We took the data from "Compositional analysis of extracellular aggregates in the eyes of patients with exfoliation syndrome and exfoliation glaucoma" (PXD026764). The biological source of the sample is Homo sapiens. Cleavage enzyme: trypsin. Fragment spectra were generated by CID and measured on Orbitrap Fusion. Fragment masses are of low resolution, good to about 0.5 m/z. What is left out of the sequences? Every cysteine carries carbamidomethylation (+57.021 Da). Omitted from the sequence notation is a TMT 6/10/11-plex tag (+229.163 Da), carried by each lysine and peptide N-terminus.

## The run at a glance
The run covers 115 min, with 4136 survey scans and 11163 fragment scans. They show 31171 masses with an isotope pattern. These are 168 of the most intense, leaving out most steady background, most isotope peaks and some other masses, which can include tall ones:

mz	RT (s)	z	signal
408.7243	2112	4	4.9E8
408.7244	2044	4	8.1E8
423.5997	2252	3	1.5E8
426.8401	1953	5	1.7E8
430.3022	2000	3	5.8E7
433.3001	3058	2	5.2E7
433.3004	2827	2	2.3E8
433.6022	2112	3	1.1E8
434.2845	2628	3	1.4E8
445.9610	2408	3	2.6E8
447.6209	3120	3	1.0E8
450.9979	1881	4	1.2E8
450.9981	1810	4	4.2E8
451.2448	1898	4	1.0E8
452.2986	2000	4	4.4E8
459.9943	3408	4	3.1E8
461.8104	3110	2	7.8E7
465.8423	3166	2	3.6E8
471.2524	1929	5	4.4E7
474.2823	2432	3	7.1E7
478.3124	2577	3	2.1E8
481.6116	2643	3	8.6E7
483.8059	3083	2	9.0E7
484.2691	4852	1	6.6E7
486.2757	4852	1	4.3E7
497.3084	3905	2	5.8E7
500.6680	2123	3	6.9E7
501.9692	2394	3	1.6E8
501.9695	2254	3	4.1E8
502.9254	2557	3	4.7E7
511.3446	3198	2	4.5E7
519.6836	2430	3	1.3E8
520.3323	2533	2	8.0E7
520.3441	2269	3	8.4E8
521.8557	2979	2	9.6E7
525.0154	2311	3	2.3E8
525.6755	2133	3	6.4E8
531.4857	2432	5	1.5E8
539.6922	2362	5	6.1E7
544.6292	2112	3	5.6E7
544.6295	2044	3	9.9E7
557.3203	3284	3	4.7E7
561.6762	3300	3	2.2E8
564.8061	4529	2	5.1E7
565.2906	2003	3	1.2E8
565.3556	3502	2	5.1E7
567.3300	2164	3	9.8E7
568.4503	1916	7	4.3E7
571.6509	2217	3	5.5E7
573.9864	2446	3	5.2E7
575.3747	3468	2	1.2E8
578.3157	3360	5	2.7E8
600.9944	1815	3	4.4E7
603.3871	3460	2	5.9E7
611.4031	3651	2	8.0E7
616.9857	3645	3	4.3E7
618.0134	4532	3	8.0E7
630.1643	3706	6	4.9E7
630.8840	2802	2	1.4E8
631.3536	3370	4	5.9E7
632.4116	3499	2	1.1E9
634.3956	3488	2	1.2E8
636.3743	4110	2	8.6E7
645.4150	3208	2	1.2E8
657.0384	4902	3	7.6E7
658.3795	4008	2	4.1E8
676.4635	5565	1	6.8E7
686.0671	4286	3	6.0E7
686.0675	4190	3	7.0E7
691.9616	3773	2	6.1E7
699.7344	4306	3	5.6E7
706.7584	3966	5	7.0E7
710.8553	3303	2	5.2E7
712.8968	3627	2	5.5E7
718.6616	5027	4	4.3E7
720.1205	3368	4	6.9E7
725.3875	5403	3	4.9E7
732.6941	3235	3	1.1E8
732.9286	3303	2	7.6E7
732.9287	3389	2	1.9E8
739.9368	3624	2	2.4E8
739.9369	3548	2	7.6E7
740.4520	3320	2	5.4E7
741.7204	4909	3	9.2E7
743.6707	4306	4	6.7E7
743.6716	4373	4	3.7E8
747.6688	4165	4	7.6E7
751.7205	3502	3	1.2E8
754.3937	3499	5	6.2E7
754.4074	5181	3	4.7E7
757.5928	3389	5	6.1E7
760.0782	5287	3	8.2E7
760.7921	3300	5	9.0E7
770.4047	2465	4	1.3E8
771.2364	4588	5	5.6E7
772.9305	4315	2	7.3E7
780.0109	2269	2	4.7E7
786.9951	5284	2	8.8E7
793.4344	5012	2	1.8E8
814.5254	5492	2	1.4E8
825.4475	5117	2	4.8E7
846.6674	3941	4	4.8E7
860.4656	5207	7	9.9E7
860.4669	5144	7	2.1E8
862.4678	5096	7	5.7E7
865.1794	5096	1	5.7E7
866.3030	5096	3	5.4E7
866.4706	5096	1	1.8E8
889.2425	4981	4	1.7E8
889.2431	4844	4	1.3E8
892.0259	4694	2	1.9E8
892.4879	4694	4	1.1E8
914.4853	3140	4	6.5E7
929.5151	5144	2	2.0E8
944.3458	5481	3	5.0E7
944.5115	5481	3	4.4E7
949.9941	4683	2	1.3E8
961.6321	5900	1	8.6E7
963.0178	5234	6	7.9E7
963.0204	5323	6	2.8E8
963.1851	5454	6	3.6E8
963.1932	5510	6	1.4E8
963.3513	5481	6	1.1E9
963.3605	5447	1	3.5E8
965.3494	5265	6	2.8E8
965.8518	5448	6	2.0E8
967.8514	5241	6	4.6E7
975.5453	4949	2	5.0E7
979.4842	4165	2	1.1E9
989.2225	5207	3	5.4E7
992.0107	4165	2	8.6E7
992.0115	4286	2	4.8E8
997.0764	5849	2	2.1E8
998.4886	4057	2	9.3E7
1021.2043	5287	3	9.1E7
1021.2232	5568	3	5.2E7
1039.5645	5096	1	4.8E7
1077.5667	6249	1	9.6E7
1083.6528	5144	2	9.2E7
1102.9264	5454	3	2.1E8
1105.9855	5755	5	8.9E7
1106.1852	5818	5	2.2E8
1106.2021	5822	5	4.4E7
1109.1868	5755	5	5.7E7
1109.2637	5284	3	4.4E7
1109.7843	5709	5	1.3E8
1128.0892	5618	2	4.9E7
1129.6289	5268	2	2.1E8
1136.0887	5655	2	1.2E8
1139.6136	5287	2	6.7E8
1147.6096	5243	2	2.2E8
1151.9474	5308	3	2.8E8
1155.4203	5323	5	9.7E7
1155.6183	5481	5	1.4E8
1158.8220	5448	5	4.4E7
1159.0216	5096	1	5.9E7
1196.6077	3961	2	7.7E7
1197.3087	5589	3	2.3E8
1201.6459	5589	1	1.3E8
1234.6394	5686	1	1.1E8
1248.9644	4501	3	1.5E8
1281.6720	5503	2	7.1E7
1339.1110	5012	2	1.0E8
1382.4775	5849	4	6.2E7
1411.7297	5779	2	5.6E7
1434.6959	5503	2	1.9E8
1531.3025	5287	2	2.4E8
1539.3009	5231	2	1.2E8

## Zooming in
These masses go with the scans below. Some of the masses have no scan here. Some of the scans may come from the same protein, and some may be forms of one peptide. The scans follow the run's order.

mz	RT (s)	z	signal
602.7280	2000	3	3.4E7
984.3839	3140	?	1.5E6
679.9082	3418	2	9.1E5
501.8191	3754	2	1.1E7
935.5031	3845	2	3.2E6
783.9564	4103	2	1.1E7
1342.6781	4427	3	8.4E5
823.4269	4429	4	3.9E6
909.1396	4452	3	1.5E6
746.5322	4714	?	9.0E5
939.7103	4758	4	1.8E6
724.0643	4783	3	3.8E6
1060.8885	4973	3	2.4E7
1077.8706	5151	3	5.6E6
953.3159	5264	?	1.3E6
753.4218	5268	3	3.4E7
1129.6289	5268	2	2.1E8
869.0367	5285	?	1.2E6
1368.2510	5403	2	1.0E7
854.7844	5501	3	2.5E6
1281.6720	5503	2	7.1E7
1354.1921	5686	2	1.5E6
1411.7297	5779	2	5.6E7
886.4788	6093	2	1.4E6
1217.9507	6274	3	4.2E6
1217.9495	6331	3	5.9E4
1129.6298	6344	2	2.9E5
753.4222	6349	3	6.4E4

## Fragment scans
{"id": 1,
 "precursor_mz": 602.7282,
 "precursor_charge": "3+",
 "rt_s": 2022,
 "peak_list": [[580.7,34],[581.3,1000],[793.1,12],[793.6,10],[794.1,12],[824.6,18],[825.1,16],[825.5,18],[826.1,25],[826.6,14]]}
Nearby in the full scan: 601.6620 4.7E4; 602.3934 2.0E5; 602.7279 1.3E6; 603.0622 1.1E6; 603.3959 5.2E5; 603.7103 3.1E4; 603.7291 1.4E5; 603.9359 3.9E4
Shortlist: {"KLEM(+15.99)KPK": 0.60}
Protein: C-X-C motif chemokine 14 (CXCL14, O95715), if the peptide is right
Fragment ions: no ion series assigned

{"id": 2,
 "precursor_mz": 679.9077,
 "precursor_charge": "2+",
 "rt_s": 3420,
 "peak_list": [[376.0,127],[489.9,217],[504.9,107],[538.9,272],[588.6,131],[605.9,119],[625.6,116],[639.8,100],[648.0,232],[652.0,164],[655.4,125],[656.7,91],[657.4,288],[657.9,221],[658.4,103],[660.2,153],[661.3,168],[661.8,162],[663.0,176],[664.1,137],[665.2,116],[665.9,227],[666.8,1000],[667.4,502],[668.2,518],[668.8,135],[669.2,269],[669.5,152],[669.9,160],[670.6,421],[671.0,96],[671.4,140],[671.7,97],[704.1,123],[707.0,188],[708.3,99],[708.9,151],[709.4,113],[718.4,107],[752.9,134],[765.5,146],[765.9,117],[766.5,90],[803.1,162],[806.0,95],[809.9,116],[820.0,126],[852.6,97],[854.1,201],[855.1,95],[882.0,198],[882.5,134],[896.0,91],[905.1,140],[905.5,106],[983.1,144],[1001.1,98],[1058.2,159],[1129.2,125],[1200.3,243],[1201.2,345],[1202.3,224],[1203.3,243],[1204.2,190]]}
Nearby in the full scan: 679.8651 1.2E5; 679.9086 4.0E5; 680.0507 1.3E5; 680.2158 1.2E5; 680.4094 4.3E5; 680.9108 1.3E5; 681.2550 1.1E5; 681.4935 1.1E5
Shortlist: {"AGFTTIYK": 0.70}
Protein: Leucine-rich glioma-inactivated protein 1 (LGI1, O95970), if the peptide is right
Fragment ions: {"376.0": "y1", "504.9": "b3", "538.9": "y2", "605.9": "b4", "652.0": "y3", "670.6": "prec-H2O 2+", "707.0": "b5", "854.1": "y5", "855.1": "y5 13C", "983.1": "b7", "1001.1": "y6", "1058.2": "y7"}

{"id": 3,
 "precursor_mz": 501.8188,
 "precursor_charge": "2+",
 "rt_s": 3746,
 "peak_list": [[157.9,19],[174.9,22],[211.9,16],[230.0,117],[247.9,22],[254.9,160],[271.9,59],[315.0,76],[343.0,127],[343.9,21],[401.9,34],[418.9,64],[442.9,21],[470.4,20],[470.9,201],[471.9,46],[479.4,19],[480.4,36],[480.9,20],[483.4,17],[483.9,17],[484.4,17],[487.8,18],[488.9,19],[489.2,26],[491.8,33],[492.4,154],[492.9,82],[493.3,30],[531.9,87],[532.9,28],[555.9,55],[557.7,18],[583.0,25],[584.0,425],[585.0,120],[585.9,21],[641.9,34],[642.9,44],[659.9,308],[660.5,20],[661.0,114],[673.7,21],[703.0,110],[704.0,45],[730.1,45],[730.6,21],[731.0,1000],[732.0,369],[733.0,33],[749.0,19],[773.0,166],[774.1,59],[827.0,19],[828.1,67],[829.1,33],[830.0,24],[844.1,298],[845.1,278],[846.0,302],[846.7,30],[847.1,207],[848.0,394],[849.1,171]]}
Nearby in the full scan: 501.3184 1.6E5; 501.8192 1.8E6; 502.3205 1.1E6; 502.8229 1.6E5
Shortlist: none found

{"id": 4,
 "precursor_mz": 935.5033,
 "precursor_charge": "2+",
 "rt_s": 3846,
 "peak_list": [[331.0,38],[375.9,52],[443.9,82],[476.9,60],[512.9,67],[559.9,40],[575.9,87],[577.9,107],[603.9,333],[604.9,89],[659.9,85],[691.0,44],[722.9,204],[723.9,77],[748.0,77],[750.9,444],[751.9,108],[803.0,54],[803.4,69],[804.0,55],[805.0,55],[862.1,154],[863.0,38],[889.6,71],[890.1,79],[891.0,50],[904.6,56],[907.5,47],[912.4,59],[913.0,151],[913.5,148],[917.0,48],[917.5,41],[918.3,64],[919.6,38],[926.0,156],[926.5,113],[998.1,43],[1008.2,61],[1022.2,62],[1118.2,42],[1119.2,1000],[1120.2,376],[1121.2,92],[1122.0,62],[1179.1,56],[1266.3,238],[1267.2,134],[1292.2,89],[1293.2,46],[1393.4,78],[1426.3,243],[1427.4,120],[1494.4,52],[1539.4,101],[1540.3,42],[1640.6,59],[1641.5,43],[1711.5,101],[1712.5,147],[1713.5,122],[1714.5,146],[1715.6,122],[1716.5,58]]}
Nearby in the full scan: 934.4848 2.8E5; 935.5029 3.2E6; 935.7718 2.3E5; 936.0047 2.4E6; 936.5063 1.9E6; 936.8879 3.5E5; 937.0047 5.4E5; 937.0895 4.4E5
Shortlist: {"TLCFPCGGGLTTK": 0.99}
Protein: Signal peptide, CUB and EGF-like domain-containing protein 3 (SCUBE3, Q8IX30)
Fragment ions: {"331.0": "b1", "375.9": "y1", "443.9": "b2", "476.9": "y2", "575.9": "a3", "577.9": "y3", "603.9": "b3", "604.9": "b3 13C", "691.0": "y4", "722.9": "a4", "750.9": "b4", "751.9": "b4 13C", "805.0": "y6", "862.1": "y7", "863.0": "y7 13C", "926.0": "prec-H2O 2+", "1008.2": "b6", "1022.2": "y8", "1119.2": "y9", "1120.2": "y9 13C", "1179.1": "b9", "1266.3": "y10", "1267.2": "y10 13C", "1292.2": "b10", "1293.2": "b10 13C", "1393.4": "b11", "1426.3": "y11", "1427.4": "y11 13C", "1494.4": "b12", "1539.4": "y12", "1540.3": "y12 13C"}

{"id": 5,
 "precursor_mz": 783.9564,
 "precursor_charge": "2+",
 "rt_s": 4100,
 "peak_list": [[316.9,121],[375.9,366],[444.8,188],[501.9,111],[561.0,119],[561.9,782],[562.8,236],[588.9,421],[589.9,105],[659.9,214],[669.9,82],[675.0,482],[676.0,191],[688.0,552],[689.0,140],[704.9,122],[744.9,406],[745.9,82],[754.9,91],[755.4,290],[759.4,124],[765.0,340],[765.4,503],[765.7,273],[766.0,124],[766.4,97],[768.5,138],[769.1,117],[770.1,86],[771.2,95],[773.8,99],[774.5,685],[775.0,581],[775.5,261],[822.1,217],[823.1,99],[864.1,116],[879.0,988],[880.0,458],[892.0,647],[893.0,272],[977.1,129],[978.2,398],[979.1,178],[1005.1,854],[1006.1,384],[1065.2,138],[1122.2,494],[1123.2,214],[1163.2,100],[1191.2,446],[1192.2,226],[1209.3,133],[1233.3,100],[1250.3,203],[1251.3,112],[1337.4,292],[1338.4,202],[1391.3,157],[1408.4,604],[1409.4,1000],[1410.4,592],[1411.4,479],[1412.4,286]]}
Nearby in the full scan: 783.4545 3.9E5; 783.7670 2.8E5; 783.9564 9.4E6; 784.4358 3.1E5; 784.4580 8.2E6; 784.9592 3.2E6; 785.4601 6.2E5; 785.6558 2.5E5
Shortlist: {"SQGSVGFLWK": 0.99}
Protein: Nidogen-1 (NID1, P14543)
Fragment ions: {"316.9": "b1", "375.9": "y1", "444.8": "b2", "501.9": "b3", "561.0": "a4", "561.9": "y2", "562.8": "y2 13C", "588.9": "b4", "589.9": "b4 13C", "669.9": "b5-H2O", "675.0": "y3", "676.0": "y3 13C", "688.0": "b5", "689.0": "b5 13C", "744.9": "b6", "745.9": "b6 13C", "774.5": "prec-H2O 2+", "822.1": "y4", "823.1": "y4 13C", "864.1": "a7", "879.0": "y5", "880.0": "y5 13C", "892.0": "b7", "893.0": "b7 13C", "977.1": "a8", "978.2": "y6", "979.1": "y6 13C", "1005.1": "b8", "1006.1": "b8 13C", "1065.2": "y7", "1122.2": "y8", "1123.2": "y8 13C", "1163.2": "a9", "1191.2": "b9", "1192.2": "b9 13C", "1250.3": "y9", "1251.3": "y9 13C"}

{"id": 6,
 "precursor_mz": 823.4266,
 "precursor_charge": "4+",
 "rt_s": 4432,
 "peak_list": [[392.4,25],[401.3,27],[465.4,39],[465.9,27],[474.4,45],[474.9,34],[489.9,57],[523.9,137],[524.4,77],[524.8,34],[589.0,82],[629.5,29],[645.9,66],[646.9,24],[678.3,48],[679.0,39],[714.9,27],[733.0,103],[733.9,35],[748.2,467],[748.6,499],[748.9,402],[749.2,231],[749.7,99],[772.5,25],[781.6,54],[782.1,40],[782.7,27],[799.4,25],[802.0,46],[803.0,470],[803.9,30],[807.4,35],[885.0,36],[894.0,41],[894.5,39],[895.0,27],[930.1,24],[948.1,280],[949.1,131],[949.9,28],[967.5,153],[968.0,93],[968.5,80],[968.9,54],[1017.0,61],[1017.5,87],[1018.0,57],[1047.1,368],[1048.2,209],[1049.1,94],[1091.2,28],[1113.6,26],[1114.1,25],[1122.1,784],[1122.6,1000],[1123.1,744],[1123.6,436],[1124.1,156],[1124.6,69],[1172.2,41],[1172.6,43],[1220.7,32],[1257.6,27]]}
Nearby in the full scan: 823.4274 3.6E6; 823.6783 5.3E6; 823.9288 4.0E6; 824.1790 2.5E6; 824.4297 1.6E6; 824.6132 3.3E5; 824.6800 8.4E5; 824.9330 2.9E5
Shortlist: {"IFVGSSQVPIVFENTDLHSYVVM(+15.99)NHGR": 0.85}
Protein: Nidogen-1 (NID1, P14543)
Fragment ions: {"465.9": "y4-NH3", "489.9": "b2", "523.9": "b8 2+", "589.0": "b3", "645.9": "b4", "646.9": "b4 13C", "733.0": "b5", "733.9": "b5 13C", "748.6": "y19 3+", "772.5": "y13 2+", "948.1": "b7", "949.1": "b7 13C", "967.5": "y16 2+", "1017.5": "y17 2+", "1047.1": "b8", "1048.2": "b8 13C", "1122.6": "y19 2+", "1257.6": "b10"}

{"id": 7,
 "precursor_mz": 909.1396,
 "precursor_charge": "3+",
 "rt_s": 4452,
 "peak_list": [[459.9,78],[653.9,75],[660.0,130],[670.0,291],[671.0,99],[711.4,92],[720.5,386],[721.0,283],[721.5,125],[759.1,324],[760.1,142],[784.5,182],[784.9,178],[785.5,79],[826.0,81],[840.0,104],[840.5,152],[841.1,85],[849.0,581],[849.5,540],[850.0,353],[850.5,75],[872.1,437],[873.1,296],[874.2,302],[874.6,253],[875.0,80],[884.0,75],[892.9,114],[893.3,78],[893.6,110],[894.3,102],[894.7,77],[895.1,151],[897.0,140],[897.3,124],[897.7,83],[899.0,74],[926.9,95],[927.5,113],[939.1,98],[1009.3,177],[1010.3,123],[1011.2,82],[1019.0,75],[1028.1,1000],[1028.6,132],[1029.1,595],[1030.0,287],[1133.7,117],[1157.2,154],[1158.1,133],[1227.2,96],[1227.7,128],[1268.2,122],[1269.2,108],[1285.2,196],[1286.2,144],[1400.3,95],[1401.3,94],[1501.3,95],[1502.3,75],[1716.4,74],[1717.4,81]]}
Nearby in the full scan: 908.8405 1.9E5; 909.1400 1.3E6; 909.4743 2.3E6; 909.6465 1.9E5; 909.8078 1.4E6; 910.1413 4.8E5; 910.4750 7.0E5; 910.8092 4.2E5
Shortlist: {"GFLLVLHSQTDQEPTCPLGMPR": 0.99}
Protein: Collagen alpha-4(IV) chain (COL4A4, P53420)
Fragment ions: {"459.9": "y4", "660.0": "b4", "670.0": "y6", "671.0": "y6 13C", "720.5": "b11 2+", "759.1": "b5", "760.1": "b5 13C", "784.5": "b12 2+", "849.0": "b13 2+", "872.1": "b6", "873.1": "b6 13C", "897.7": "b14 2+", "927.5": "y16 2+", "1009.3": "b7", "1010.3": "b7 13C", "1028.1": "y9", "1028.6": "b16 2+", "1133.7": "b18 2+", "1157.2": "y10", "1158.1": "y10 13C", "1227.7": "b20 2+", "1268.2": "y11-NH3", "1269.2": "y11-NH3 13C", "1285.2": "y11", "1286.2": "y11 13C", "1400.3": "y12", "1401.3": "y12 13C", "1501.3": "y13", "1502.3": "y13 13C", "1716.4": "y15", "1717.4": "y15 13C"}

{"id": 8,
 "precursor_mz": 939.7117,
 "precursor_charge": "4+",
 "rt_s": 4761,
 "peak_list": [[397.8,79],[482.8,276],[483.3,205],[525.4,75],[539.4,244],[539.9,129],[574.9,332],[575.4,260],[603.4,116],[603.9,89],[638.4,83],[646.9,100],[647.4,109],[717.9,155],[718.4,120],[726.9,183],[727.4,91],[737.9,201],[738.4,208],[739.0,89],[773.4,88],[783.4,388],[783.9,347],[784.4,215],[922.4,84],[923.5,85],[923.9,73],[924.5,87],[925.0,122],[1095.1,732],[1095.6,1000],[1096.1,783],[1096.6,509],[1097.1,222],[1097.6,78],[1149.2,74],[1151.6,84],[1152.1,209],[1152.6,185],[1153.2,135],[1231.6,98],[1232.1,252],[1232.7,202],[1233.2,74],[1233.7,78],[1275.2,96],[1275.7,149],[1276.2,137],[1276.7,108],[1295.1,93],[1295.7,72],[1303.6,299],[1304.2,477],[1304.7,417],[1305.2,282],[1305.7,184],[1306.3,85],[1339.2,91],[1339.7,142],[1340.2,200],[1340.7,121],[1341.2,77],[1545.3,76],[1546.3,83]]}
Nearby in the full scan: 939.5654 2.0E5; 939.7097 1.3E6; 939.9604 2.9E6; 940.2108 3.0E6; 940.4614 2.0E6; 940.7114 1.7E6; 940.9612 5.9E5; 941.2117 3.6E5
Shortlist: {"AHNQDLGLAGSCLPVFSTLPFAYCNIHQVCH": 0.90}
Protein: Collagen alpha-4(IV) chain (COL4A4, P53420)
Fragment ions: {"483.3": "b7 2+", "539.9": "b8 2+", "575.4": "b9 2+", "603.9": "b10 2+", "647.4": "b11 2+", "727.4": "b12 2+", "773.4": "y12 2+", "783.9": "b13 2+", "923.9": "y15 2+", "1095.6": "y18 2+", "1152.1": "y19 2+", "1232.1": "y20 2+", "1275.7": "y21 2+ or b11-H2O", "1295.1": "y22-H2O 2+", "1304.2": "y22 2+", "1339.7": "y23 2+"}

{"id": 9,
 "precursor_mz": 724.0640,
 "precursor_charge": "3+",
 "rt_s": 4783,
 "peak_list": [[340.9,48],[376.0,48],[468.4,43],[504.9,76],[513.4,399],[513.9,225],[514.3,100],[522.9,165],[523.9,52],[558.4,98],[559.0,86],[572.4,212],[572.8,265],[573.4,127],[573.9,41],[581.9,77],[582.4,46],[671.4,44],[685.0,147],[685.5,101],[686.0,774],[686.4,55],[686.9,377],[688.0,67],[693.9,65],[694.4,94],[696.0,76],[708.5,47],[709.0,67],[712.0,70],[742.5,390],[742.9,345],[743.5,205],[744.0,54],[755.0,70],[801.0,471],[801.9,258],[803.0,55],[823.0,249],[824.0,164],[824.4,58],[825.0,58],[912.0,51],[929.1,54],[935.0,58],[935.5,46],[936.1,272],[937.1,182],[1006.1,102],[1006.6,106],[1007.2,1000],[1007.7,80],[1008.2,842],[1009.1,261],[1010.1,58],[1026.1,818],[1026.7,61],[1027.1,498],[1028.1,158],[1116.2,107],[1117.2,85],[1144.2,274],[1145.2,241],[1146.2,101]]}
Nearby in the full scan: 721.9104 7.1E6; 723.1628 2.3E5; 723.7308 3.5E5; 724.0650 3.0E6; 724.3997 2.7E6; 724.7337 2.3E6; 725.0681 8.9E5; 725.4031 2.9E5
Shortlist: {"AFFEVLAHPQN(+0.98)YFK": 0.85, "AFFEVLAHPQ(+0.98)NYFK": 0.10}
The doubt is over which residue is modified.
Protein: Signal peptide, CUB and EGF-like domain-containing protein 3 (SCUBE3, Q8IX30)
Fragment ions under the best match: {"376.0": "y1", "513.4": "y6 2+", "522.9": "y2", "523.9": "y2 13C", "572.4": "b8 2+", "581.9": "y7 2+", "685.0": "b10 2+", "686.0": "y3", "696.0": "a4", "742.5": "b11 2+", "801.0": "y4", "801.9": "y4 13C", "823.0": "b5", "912.0": "y5-NH3", "929.1": "y5", "935.0": "y13 2+", "936.1": "b6", "937.1": "b6 13C", "1007.2": "b7", "1026.1": "y6", "1144.2": "b8", "1145.2": "b8 13C"}

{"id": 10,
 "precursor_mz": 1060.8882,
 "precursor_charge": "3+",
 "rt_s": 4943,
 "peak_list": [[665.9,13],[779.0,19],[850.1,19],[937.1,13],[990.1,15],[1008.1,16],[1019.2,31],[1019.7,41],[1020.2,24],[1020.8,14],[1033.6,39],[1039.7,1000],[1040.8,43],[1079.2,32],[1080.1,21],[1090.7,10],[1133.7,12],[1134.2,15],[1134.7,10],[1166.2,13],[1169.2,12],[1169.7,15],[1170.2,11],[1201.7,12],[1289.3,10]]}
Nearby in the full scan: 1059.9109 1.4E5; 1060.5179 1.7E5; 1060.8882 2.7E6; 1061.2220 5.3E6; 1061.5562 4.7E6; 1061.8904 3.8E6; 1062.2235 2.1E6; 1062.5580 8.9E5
Shortlist: {"SYWLASAAPLPM(+15.99)MPLSEEAIRPYVSR": 0.50, "SYWLASAAPLPMM(+15.99)PLSEEAIRPYVSR": 0.40}
The doubt is over which residue is modified.
Protein: Collagen alpha-4(IV) chain (COL4A4, P53420)
Fragment ions under the best match: {"1079.2": "b8", "1080.1": "b8 13C"}

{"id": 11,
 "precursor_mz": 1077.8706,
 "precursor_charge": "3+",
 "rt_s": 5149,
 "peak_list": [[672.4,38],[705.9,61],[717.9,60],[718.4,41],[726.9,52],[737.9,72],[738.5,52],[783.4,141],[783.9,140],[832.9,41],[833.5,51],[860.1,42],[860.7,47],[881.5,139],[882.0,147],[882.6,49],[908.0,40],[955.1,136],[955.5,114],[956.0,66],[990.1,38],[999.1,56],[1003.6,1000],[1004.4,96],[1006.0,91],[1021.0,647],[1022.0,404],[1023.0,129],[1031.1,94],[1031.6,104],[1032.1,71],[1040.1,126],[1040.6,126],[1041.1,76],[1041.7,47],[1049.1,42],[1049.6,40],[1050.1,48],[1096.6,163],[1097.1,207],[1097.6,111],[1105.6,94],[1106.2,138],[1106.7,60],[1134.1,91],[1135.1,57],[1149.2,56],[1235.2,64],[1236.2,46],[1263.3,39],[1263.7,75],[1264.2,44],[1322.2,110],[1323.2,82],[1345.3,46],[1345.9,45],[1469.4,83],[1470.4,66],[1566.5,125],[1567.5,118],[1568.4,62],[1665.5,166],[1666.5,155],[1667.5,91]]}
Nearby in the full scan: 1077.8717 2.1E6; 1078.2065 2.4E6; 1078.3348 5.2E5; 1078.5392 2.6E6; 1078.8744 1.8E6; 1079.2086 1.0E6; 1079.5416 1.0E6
Shortlist: {"AHNQDLGLAGSCLPVFSTLPFAYCNIH": 0.90}
Protein: Collagen alpha-4(IV) chain (COL4A4, P53420)
Fragment ions: {"705.9": "y5", "783.4": "b13 2+", "882.0": "b15 2+", "908.0": "b6", "955.1": "b16 2+", "1021.0": "y8", "1022.0": "y8 13C", "1106.2": "b19 2+", "1134.1": "y9 or y20 2+", "1149.2": "b9", "1235.2": "y10", "1236.2": "y10 13C", "1263.3": "b22 2+", "1322.2": "y11", "1323.2": "y11 13C", "1469.4": "y12", "1470.4": "y12 13C", "1566.5": "b13", "1567.5": "b13 13C", "1665.5": "y14", "1666.5": "y14 13C"}

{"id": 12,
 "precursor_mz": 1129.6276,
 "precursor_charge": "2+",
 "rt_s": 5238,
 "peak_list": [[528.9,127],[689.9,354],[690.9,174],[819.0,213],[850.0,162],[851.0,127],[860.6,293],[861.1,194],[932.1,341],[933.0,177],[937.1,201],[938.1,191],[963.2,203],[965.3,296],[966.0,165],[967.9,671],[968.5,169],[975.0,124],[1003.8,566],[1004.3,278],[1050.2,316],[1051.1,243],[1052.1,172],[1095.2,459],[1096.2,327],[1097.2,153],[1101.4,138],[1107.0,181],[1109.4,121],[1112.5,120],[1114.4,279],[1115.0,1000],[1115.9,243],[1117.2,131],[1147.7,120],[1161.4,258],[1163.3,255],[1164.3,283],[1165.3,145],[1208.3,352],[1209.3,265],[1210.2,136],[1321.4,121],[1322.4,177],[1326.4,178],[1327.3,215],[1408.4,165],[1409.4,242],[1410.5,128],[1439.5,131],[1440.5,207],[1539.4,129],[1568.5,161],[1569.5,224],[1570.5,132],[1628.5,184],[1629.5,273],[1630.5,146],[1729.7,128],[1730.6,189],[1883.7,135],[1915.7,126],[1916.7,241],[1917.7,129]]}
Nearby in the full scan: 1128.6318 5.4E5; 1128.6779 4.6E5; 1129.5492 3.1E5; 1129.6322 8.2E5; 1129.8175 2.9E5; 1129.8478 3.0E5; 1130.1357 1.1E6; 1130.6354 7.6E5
Shortlist: {"LWTGYSLLYLEGQEK": 0.99}
Protein: Collagen alpha-4(IV) chain (COL4A4, P53420)
Fragment ions: {"528.9": "b2", "689.9": "y4", "690.9": "y4 13C", "819.0": "y5", "850.0": "b5", "932.1": "y6", "933.0": "y6 13C", "937.1": "b6", "1050.2": "b7", "1051.1": "b7 13C", "1095.2": "y7", "1096.2": "y7 13C", "1163.3": "b8", "1208.3": "y8", "1209.3": "y8 13C", "1321.4": "y9", "1326.4": "b9", "1408.4": "y10", "1439.5": "b10", "1568.5": "b11", "1628.5": "y12", "1729.7": "y13", "1915.7": "y14"}

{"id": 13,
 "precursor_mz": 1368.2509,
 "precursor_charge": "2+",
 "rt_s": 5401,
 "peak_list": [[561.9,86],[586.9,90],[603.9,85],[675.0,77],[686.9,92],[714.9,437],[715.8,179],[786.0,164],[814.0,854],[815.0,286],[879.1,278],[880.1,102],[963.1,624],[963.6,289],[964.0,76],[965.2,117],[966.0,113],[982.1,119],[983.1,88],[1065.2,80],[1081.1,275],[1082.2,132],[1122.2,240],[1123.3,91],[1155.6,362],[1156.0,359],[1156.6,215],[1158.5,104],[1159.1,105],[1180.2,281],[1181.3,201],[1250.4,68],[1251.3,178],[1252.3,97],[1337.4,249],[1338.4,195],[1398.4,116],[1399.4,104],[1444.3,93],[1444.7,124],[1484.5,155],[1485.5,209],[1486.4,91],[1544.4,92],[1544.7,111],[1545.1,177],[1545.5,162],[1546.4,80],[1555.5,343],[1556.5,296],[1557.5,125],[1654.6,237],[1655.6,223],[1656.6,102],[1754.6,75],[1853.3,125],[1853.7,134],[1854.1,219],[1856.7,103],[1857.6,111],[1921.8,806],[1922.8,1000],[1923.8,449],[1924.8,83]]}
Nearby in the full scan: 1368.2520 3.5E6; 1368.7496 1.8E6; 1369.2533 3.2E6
Relative to scan 5, this peptide measures about 1168.59 Da heavier. The peaks in common include scan 5's y2, y3, y5, y7, y8 and y9. Moved by the same mass: scan 5's b1 to 1485.5 (b12 here), b5 to 1856.7 (b16 here).
Shortlist: {"ENNQVPAVVAFSQGSVGFLWK": 0.99}
Protein: Nidogen-1 (NID1, P14543)
Fragment ions: {"561.9": "y2", "586.9": "b3", "675.0": "y3", "686.9": "a4", "714.9": "b4", "715.8": "b4 13C", "786.0": "a5", "814.0": "b5", "815.0": "b5 13C", "879.1": "y5", "880.1": "y5 13C", "965.2": "b7-NH3", "982.1": "b7", "983.1": "b7 13C", "1065.2": "y7", "1081.1": "b8", "1082.2": "b8 13C", "1122.2": "y8", "1123.3": "y8 13C", "1180.2": "b9", "1181.3": "b9 13C", "1250.4": "y9", "1251.3": "b10", "1252.3": "b10 13C", "1337.4": "y10", "1338.4": "y10 13C", "1398.4": "b11", "1399.4": "b11 13C", "1484.5": "y11", "1485.5": "b12", "1486.4": "b12 13C", "1555.5": "y12", "1556.5": "y12 13C", "1654.6": "y13", "1655.6": "y13 13C", "1856.7": "b16", "1857.6": "b16 13C", "1921.8": "y16", "1922.8": "y16 13C"}

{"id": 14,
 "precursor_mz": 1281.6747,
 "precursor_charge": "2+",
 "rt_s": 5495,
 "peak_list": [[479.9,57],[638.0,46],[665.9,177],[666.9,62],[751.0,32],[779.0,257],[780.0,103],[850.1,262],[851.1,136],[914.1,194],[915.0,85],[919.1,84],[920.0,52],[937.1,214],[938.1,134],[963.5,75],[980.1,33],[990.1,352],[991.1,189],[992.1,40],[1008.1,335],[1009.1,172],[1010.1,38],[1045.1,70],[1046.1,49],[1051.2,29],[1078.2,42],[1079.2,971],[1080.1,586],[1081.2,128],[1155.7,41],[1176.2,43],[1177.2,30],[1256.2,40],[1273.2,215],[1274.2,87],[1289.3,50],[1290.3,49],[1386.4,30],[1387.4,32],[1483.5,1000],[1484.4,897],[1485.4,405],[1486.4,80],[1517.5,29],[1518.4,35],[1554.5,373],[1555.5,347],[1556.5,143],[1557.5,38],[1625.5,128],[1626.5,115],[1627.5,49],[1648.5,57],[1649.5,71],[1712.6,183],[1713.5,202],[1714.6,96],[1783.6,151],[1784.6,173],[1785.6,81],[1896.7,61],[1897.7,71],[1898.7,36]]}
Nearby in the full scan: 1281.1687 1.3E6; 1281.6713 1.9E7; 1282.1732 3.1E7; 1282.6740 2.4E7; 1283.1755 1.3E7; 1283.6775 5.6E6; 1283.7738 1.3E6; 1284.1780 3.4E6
Shortlist: {"SYWLASAAPLPMMPLSEEAIR": 0.99}
Protein: Collagen alpha-4(IV) chain (COL4A4, P53420)
Fragment ions: {"479.9": "b2", "638.0": "a3", "665.9": "b3", "666.9": "b3 13C", "751.0": "a4", "779.0": "b4", "780.0": "b4 13C", "850.1": "b5", "851.1": "b5 13C", "914.1": "y8", "915.0": "y8 13C", "919.1": "b6-H2O", "920.0": "b6-H2O 13C", "937.1": "b6", "938.1": "b6 13C", "980.1": "a7", "990.1": "b7-H2O", "991.1": "b7-H2O 13C", "1008.1": "b7", "1009.1": "b7 13C", "1045.1": "y9", "1046.1": "y9 13C", "1051.2": "a8", "1079.2": "b8", "1080.1": "b8 13C", "1256.2": "y11-NH3", "1273.2": "y11", "1274.2": "y11 13C", "1289.3": "b10", "1290.3": "b10 13C", "1483.5": "y13", "1484.4": "y13 13C", "1517.5": "b12", "1554.5": "y14", "1555.5": "y14 13C", "1625.5": "y15", "1626.5": "y15 13C", "1648.5": "b13", "1649.5": "b13 13C", "1712.6": "y16", "1713.5": "y16 13C", "1783.6": "y17", "1784.6": "y17 13C", "1896.7": "y18", "1897.7": "y18 13C"}

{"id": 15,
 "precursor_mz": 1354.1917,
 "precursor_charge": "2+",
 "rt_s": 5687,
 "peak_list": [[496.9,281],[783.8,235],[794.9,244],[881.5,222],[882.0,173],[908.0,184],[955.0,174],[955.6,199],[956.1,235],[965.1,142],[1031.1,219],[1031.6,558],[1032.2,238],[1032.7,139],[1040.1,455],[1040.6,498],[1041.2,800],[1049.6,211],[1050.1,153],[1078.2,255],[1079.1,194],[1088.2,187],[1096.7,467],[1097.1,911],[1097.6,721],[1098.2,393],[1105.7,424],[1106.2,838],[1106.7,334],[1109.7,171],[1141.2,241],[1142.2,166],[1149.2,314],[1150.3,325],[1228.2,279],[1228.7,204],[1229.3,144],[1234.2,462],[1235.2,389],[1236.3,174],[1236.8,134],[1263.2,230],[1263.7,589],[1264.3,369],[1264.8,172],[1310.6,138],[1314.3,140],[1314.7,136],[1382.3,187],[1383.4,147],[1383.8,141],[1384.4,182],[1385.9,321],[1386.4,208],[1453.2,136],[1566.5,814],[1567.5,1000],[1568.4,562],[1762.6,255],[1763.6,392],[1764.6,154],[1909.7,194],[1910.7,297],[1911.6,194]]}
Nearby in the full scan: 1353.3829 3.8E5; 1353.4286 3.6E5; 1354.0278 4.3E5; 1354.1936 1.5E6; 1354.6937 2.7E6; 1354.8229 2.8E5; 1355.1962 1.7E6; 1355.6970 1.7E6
Relative to scan 11, the neutral mass is about 524.22 Da lighter. Shared peaks include that scan's b6, b9, b13 and b13 2+. Moved by the same mass: that scan's y8 to 496.9 (y4 here), y14 to 1141.2 (y10 here).
Shortlist: {"AHNQDLGLAGSCLPVFSTLPFAY": 0.99}
Protein: Collagen alpha-4(IV) chain (COL4A4, P53420)
Fragment ions: {"496.9": "y4", "783.8": "b13 2+", "794.9": "b5", "908.0": "b6", "965.1": "b7", "1078.2": "b8", "1079.1": "b8 13C", "1141.2": "y10", "1142.2": "y10 13C", "1149.2": "b9", "1453.2": "b12", "1566.5": "b13", "1762.6": "b15", "1909.7": "b16"}

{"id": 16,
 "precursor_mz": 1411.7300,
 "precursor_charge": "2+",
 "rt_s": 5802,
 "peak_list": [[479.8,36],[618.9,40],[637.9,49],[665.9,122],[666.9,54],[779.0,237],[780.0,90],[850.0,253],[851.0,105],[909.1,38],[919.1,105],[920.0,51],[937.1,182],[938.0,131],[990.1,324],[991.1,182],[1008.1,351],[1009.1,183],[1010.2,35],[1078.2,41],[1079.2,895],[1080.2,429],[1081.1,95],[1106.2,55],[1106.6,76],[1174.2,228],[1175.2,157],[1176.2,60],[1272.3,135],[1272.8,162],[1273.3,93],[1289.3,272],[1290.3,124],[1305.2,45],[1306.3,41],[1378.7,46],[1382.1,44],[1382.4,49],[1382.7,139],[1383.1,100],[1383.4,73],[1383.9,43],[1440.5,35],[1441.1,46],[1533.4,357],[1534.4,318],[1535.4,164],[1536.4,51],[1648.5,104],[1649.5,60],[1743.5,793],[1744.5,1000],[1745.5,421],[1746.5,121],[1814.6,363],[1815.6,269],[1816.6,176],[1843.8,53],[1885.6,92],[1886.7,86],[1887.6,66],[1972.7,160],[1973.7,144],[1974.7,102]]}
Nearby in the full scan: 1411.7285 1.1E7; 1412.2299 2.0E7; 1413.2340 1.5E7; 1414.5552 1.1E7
Relative to scan 14, this peptide measures about 260.11 Da heavier. The peaks in common include scan 14's b3, b4, b5, b6, b7, b8, b10 and b13. Shifted by that mass: that scan's y8 to 1174.2 (y10 here), y9 to 1305.2 (y11 here), y11 to 1533.4 (y13 here), y13 to 1743.5 (y15 here), y14 to 1814.6 (y16 here).
Shortlist: {"SYWLASAAPLPMMPLSEEAIRPY": 0.99}
Protein: Collagen alpha-4(IV) chain (COL4A4, P53420)
Fragment ions: {"479.8": "b2", "618.9": "y5", "637.9": "a3", "665.9": "b3", "666.9": "b3 13C", "779.0": "b4", "780.0": "b4 13C", "850.0": "b5", "851.0": "b5 13C", "909.1": "a6", "919.1": "b6-H2O", "920.0": "b6-H2O 13C", "937.1": "b6", "938.0": "b6 13C", "990.1": "b7-H2O", "991.1": "b7-H2O 13C", "1008.1": "b7", "1009.1": "b7 13C", "1079.2": "b8", "1080.2": "b8 13C", "1174.2": "y10", "1175.2": "y10 13C", "1176.2": "b9", "1272.3": "b21 2+ or b10-NH3", "1289.3": "b10", "1290.3": "b10 13C", "1305.2": "y11", "1306.3": "y11 13C", "1533.4": "y13", "1534.4": "y13 13C", "1648.5": "b13", "1649.5": "b13 13C", "1743.5": "y15", "1744.5": "y15 13C", "1814.6": "y16", "1815.6": "y16 13C", "1885.6": "y17", "1886.7": "y17 13C", "1972.7": "y18", "1973.7": "y18 13C"}

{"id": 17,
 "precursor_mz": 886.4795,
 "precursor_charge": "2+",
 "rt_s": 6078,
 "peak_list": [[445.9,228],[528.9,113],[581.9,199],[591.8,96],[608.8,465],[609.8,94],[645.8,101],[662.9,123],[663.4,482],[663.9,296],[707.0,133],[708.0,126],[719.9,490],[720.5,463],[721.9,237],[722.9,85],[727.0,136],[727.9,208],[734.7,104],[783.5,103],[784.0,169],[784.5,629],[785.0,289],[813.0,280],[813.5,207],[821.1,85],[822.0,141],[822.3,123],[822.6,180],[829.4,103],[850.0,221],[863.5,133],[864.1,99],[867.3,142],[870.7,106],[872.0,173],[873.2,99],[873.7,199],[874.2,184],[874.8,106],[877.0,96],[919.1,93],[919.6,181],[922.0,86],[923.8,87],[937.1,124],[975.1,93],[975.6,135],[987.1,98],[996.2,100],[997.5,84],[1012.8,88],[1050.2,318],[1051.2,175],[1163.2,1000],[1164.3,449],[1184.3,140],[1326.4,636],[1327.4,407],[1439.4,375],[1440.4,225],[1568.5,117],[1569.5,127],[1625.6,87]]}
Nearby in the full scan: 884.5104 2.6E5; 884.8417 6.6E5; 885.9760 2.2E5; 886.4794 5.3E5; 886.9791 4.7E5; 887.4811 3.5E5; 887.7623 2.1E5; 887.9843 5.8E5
Relative to scan 12, this peptide measures about 486.30 Da lighter. The peaks in common include that scan's b2, b5, b6, b7, b8, b9, b10 and b11. Shifted by that mass: that scan's y6 to 445.9 (y4 here), y7 to 608.8 (y5 here), y8 to 721.9 (y6 here), y10 to 922.0 (y8 here).
Shortlist: {"LWTGYSLLYLEGQ": 0.99}
Protein: Collagen alpha-4(IV) chain (COL4A4, P53420)
Fragment ions: {"445.9": "y4", "528.9": "b2", "608.8": "y5", "609.8": "y5 13C", "721.9": "y6", "722.9": "y6 13C", "850.0": "b5", "877.0": "prec-H2O 2+", "919.1": "b6-H2O", "922.0": "y8", "937.1": "b6", "1050.2": "b7", "1051.2": "b7 13C", "1163.2": "b8", "1164.3": "b8 13C", "1326.4": "b9", "1327.4": "b9 13C", "1439.4": "b10", "1440.4": "b10 13C", "1568.5": "b11", "1569.5": "b11 13C", "1625.6": "b12"}

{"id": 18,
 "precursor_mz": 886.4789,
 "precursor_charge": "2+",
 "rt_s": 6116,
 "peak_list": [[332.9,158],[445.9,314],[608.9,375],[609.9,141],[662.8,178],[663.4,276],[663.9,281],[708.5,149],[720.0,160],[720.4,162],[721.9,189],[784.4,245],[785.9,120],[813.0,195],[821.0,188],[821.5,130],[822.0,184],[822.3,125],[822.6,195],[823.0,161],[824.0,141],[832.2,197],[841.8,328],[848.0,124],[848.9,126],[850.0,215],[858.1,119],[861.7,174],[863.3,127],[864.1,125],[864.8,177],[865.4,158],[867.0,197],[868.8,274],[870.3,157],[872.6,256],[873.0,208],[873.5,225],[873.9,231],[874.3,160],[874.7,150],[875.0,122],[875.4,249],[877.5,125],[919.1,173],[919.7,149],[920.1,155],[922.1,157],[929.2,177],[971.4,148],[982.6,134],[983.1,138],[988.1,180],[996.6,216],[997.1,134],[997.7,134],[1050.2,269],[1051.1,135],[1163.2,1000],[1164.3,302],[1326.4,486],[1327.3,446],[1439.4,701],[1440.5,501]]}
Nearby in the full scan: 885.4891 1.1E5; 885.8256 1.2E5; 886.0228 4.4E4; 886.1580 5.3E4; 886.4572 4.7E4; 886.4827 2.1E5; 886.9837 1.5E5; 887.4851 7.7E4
Shortlist: not identified

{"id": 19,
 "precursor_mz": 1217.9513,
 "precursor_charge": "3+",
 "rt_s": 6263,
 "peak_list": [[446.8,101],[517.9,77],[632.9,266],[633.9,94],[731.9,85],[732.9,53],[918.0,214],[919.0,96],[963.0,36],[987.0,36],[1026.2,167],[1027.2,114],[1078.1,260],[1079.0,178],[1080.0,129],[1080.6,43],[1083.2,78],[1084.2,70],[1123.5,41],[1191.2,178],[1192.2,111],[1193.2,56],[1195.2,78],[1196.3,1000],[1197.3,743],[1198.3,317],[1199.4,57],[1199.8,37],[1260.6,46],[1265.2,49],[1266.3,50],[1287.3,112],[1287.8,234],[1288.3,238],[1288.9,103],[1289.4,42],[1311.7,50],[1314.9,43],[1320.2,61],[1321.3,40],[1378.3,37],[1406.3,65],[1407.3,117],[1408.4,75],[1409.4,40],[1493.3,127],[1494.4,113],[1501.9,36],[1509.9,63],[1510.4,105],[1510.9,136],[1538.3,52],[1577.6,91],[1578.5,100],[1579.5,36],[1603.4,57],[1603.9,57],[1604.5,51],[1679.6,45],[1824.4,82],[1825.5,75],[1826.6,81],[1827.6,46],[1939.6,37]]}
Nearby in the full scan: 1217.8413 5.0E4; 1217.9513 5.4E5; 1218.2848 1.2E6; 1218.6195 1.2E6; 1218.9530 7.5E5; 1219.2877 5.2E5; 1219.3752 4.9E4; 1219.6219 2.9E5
Shortlist: {"ILVQDDLGLPNGLTFDAFSSQLCWVDAGTNR": 0.99}
Protein: Nidogen-1 (NID1, P14543)
Fragment ions: {"446.8": "y4", "517.9": "y5", "632.9": "y6", "633.9": "y6 13C", "731.9": "y7", "918.0": "y8", "919.0": "y8 13C", "987.0": "y17 2+", "1026.2": "b7", "1027.2": "b7 13C", "1078.1": "y9", "1079.0": "y9 13C", "1083.2": "b8", "1191.2": "y10", "1192.2": "y10 13C", "1196.3": "b9", "1197.3": "b9 13C", "1287.8": "b22 2+", "1406.3": "y12", "1407.3": "b11", "1408.4": "b11 13C", "1493.3": "y13", "1494.4": "y13 13C", "1510.4": "b25 2+", "1577.6": "b13", "1578.5": "b13 13C", "1603.4": "b27 2+"}

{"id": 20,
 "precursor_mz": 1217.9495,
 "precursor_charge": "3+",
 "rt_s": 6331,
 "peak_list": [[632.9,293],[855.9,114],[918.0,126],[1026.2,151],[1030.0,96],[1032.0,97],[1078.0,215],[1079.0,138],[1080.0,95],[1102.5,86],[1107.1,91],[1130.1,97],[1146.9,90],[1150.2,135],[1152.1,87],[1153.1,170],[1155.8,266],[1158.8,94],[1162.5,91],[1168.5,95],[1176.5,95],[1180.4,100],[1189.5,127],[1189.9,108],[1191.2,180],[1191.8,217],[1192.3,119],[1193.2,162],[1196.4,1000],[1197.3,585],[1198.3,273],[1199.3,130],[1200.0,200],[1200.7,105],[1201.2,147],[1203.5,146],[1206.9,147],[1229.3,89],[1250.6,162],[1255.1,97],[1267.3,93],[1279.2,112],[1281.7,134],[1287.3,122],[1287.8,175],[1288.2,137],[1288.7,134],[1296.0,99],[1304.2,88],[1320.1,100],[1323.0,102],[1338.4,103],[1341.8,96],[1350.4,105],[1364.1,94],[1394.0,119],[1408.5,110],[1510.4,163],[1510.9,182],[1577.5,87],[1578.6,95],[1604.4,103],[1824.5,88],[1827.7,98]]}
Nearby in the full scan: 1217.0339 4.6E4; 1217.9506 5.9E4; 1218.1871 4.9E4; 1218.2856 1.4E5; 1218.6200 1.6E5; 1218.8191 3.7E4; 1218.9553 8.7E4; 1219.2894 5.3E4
Same precursor as scan 19. Recurring here: that scan's b7, b9, b13, b22 2+, y6, y8, y9 and y10.
Shortlist: {"ILVQDDLGLPNGLTFDAFSSQLCWVDAGTNR": 0.90}
Protein: Nidogen-1 (NID1, P14543)
Fragment ions: {"632.9": "y6", "855.9": "y15 2+", "918.0": "y8", "1026.2": "b7", "1078.0": "y9", "1079.0": "y9 13C", "1191.2": "y10", "1196.4": "b9", "1197.3": "b9 13C", "1287.8": "b22 2+", "1577.5": "b13", "1578.6": "b13 13C"}

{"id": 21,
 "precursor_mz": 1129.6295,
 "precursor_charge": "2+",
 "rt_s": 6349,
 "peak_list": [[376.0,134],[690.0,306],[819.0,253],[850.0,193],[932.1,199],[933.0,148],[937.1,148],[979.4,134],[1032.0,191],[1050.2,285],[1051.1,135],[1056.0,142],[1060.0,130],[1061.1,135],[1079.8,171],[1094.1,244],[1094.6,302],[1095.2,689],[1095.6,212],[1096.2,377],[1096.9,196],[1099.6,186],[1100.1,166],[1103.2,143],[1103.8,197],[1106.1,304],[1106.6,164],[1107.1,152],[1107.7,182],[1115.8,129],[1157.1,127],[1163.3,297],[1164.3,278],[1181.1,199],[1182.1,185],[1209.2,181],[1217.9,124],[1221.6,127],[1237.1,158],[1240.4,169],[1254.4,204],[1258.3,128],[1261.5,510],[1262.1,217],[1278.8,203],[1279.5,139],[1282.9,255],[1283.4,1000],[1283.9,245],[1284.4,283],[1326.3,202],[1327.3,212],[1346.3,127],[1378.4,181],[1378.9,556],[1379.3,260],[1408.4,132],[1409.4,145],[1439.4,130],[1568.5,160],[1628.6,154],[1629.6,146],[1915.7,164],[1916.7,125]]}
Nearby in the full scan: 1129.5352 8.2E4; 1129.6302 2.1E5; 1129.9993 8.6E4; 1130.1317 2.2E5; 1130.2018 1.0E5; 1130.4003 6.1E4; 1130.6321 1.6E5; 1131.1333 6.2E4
Same precursor as scan 12, but 19 min later. Shared peaks include that scan's b11, y4, y5, y6, y7, y10, y12 and y14.
Shortlist: {"LWTGYSLLYLEGQEK": 0.99}
Protein: Collagen alpha-4(IV) chain (COL4A4, P53420)
Fragment ions: {"376.0": "y1", "690.0": "y4", "819.0": "y5", "850.0": "b5", "932.1": "y6", "933.0": "y6 13C", "937.1": "b6", "1050.2": "b7", "1051.1": "b7 13C", "1095.2": "y7", "1163.3": "b8", "1326.3": "b9", "1408.4": "y10", "1409.4": "y10 13C", "1439.4": "b10", "1568.5": "b11", "1628.6": "y12", "1629.6": "y12 13C", "1915.7": "y14", "1916.7": "y14 13C"}

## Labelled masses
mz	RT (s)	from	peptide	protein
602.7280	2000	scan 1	KLEM(+15.99)KPK (uncertain)	CXCL14, if the peptide is right
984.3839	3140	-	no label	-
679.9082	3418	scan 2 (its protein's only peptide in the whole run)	AGFTTIYK (uncertain)	LGI1, if the peptide is right (rests on one peptide)
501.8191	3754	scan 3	no label	-
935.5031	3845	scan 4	TLCFPCGGGLTTK	SCUBE3
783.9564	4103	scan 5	SQGSVGFLWK	NID1
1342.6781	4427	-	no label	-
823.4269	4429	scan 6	IFVGSSQVPIVFENTDLHSYVVM(+15.99)NHGR	NID1
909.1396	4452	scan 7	GFLLVLHSQTDQEPTCPLGMPR	COL4A4
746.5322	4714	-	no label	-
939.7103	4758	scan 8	AHNQDLGLAGSCLPVFSTLPFAYCNIHQVCH	COL4A4
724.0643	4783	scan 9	AFFEVLAHPQN(+0.98)YFK (site uncertain)	SCUBE3
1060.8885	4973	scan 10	SYWLASAAPLPM(+15.99)MPLSEEAIRPYVSR (site uncertain)	COL4A4
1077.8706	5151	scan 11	AHNQDLGLAGSCLPVFSTLPFAYCNIH	COL4A4
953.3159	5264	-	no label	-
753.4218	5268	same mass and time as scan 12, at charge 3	LWTGYSLLYLEGQEK	COL4A4
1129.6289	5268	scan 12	LWTGYSLLYLEGQEK	COL4A4
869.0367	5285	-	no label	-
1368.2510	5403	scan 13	ENNQVPAVVAFSQGSVGFLWK	NID1
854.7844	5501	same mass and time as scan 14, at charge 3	SYWLASAAPLPMMPLSEEAIR	COL4A4
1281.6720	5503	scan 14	SYWLASAAPLPMMPLSEEAIR	COL4A4
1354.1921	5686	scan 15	AHNQDLGLAGSCLPVFSTLPFAY	COL4A4
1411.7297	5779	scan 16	SYWLASAAPLPMMPLSEEAIRPY	COL4A4
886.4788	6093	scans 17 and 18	LWTGYSLLYLEGQ	COL4A4
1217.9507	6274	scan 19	ILVQDDLGLPNGLTFDAFSSQLCWVDAGTNR	NID1
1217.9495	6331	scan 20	ILVQDDLGLPNGLTFDAFSSQLCWVDAGTNR	NID1
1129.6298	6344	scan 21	LWTGYSLLYLEGQEK	COL4A4
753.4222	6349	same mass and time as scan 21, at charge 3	LWTGYSLLYLEGQEK	COL4A4

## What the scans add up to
- Scans 4 and 9: 2 peptides of Signal peptide, CUB and EGF-like domain-containing protein 3 (SCUBE3, Q8IX30). These scans cover residues 721-733 and 951-964 of its 993 residues.
- Scans 5, 6, 13, 19 and 20: 4 peptides of Nidogen-1 (NID1, P14543). These scans cover residues 211-231, 442-468 and 1102-1132 of its 1247 residues.
- Scans 7, 8, 10, 11, 12, 14, 15, 16, 17 and 21: 9 peptides of Collagen alpha-4(IV) chain (COL4A4, P53420). These scans cover residues 1465-1532 and 1540-1565 of its 1690 residues.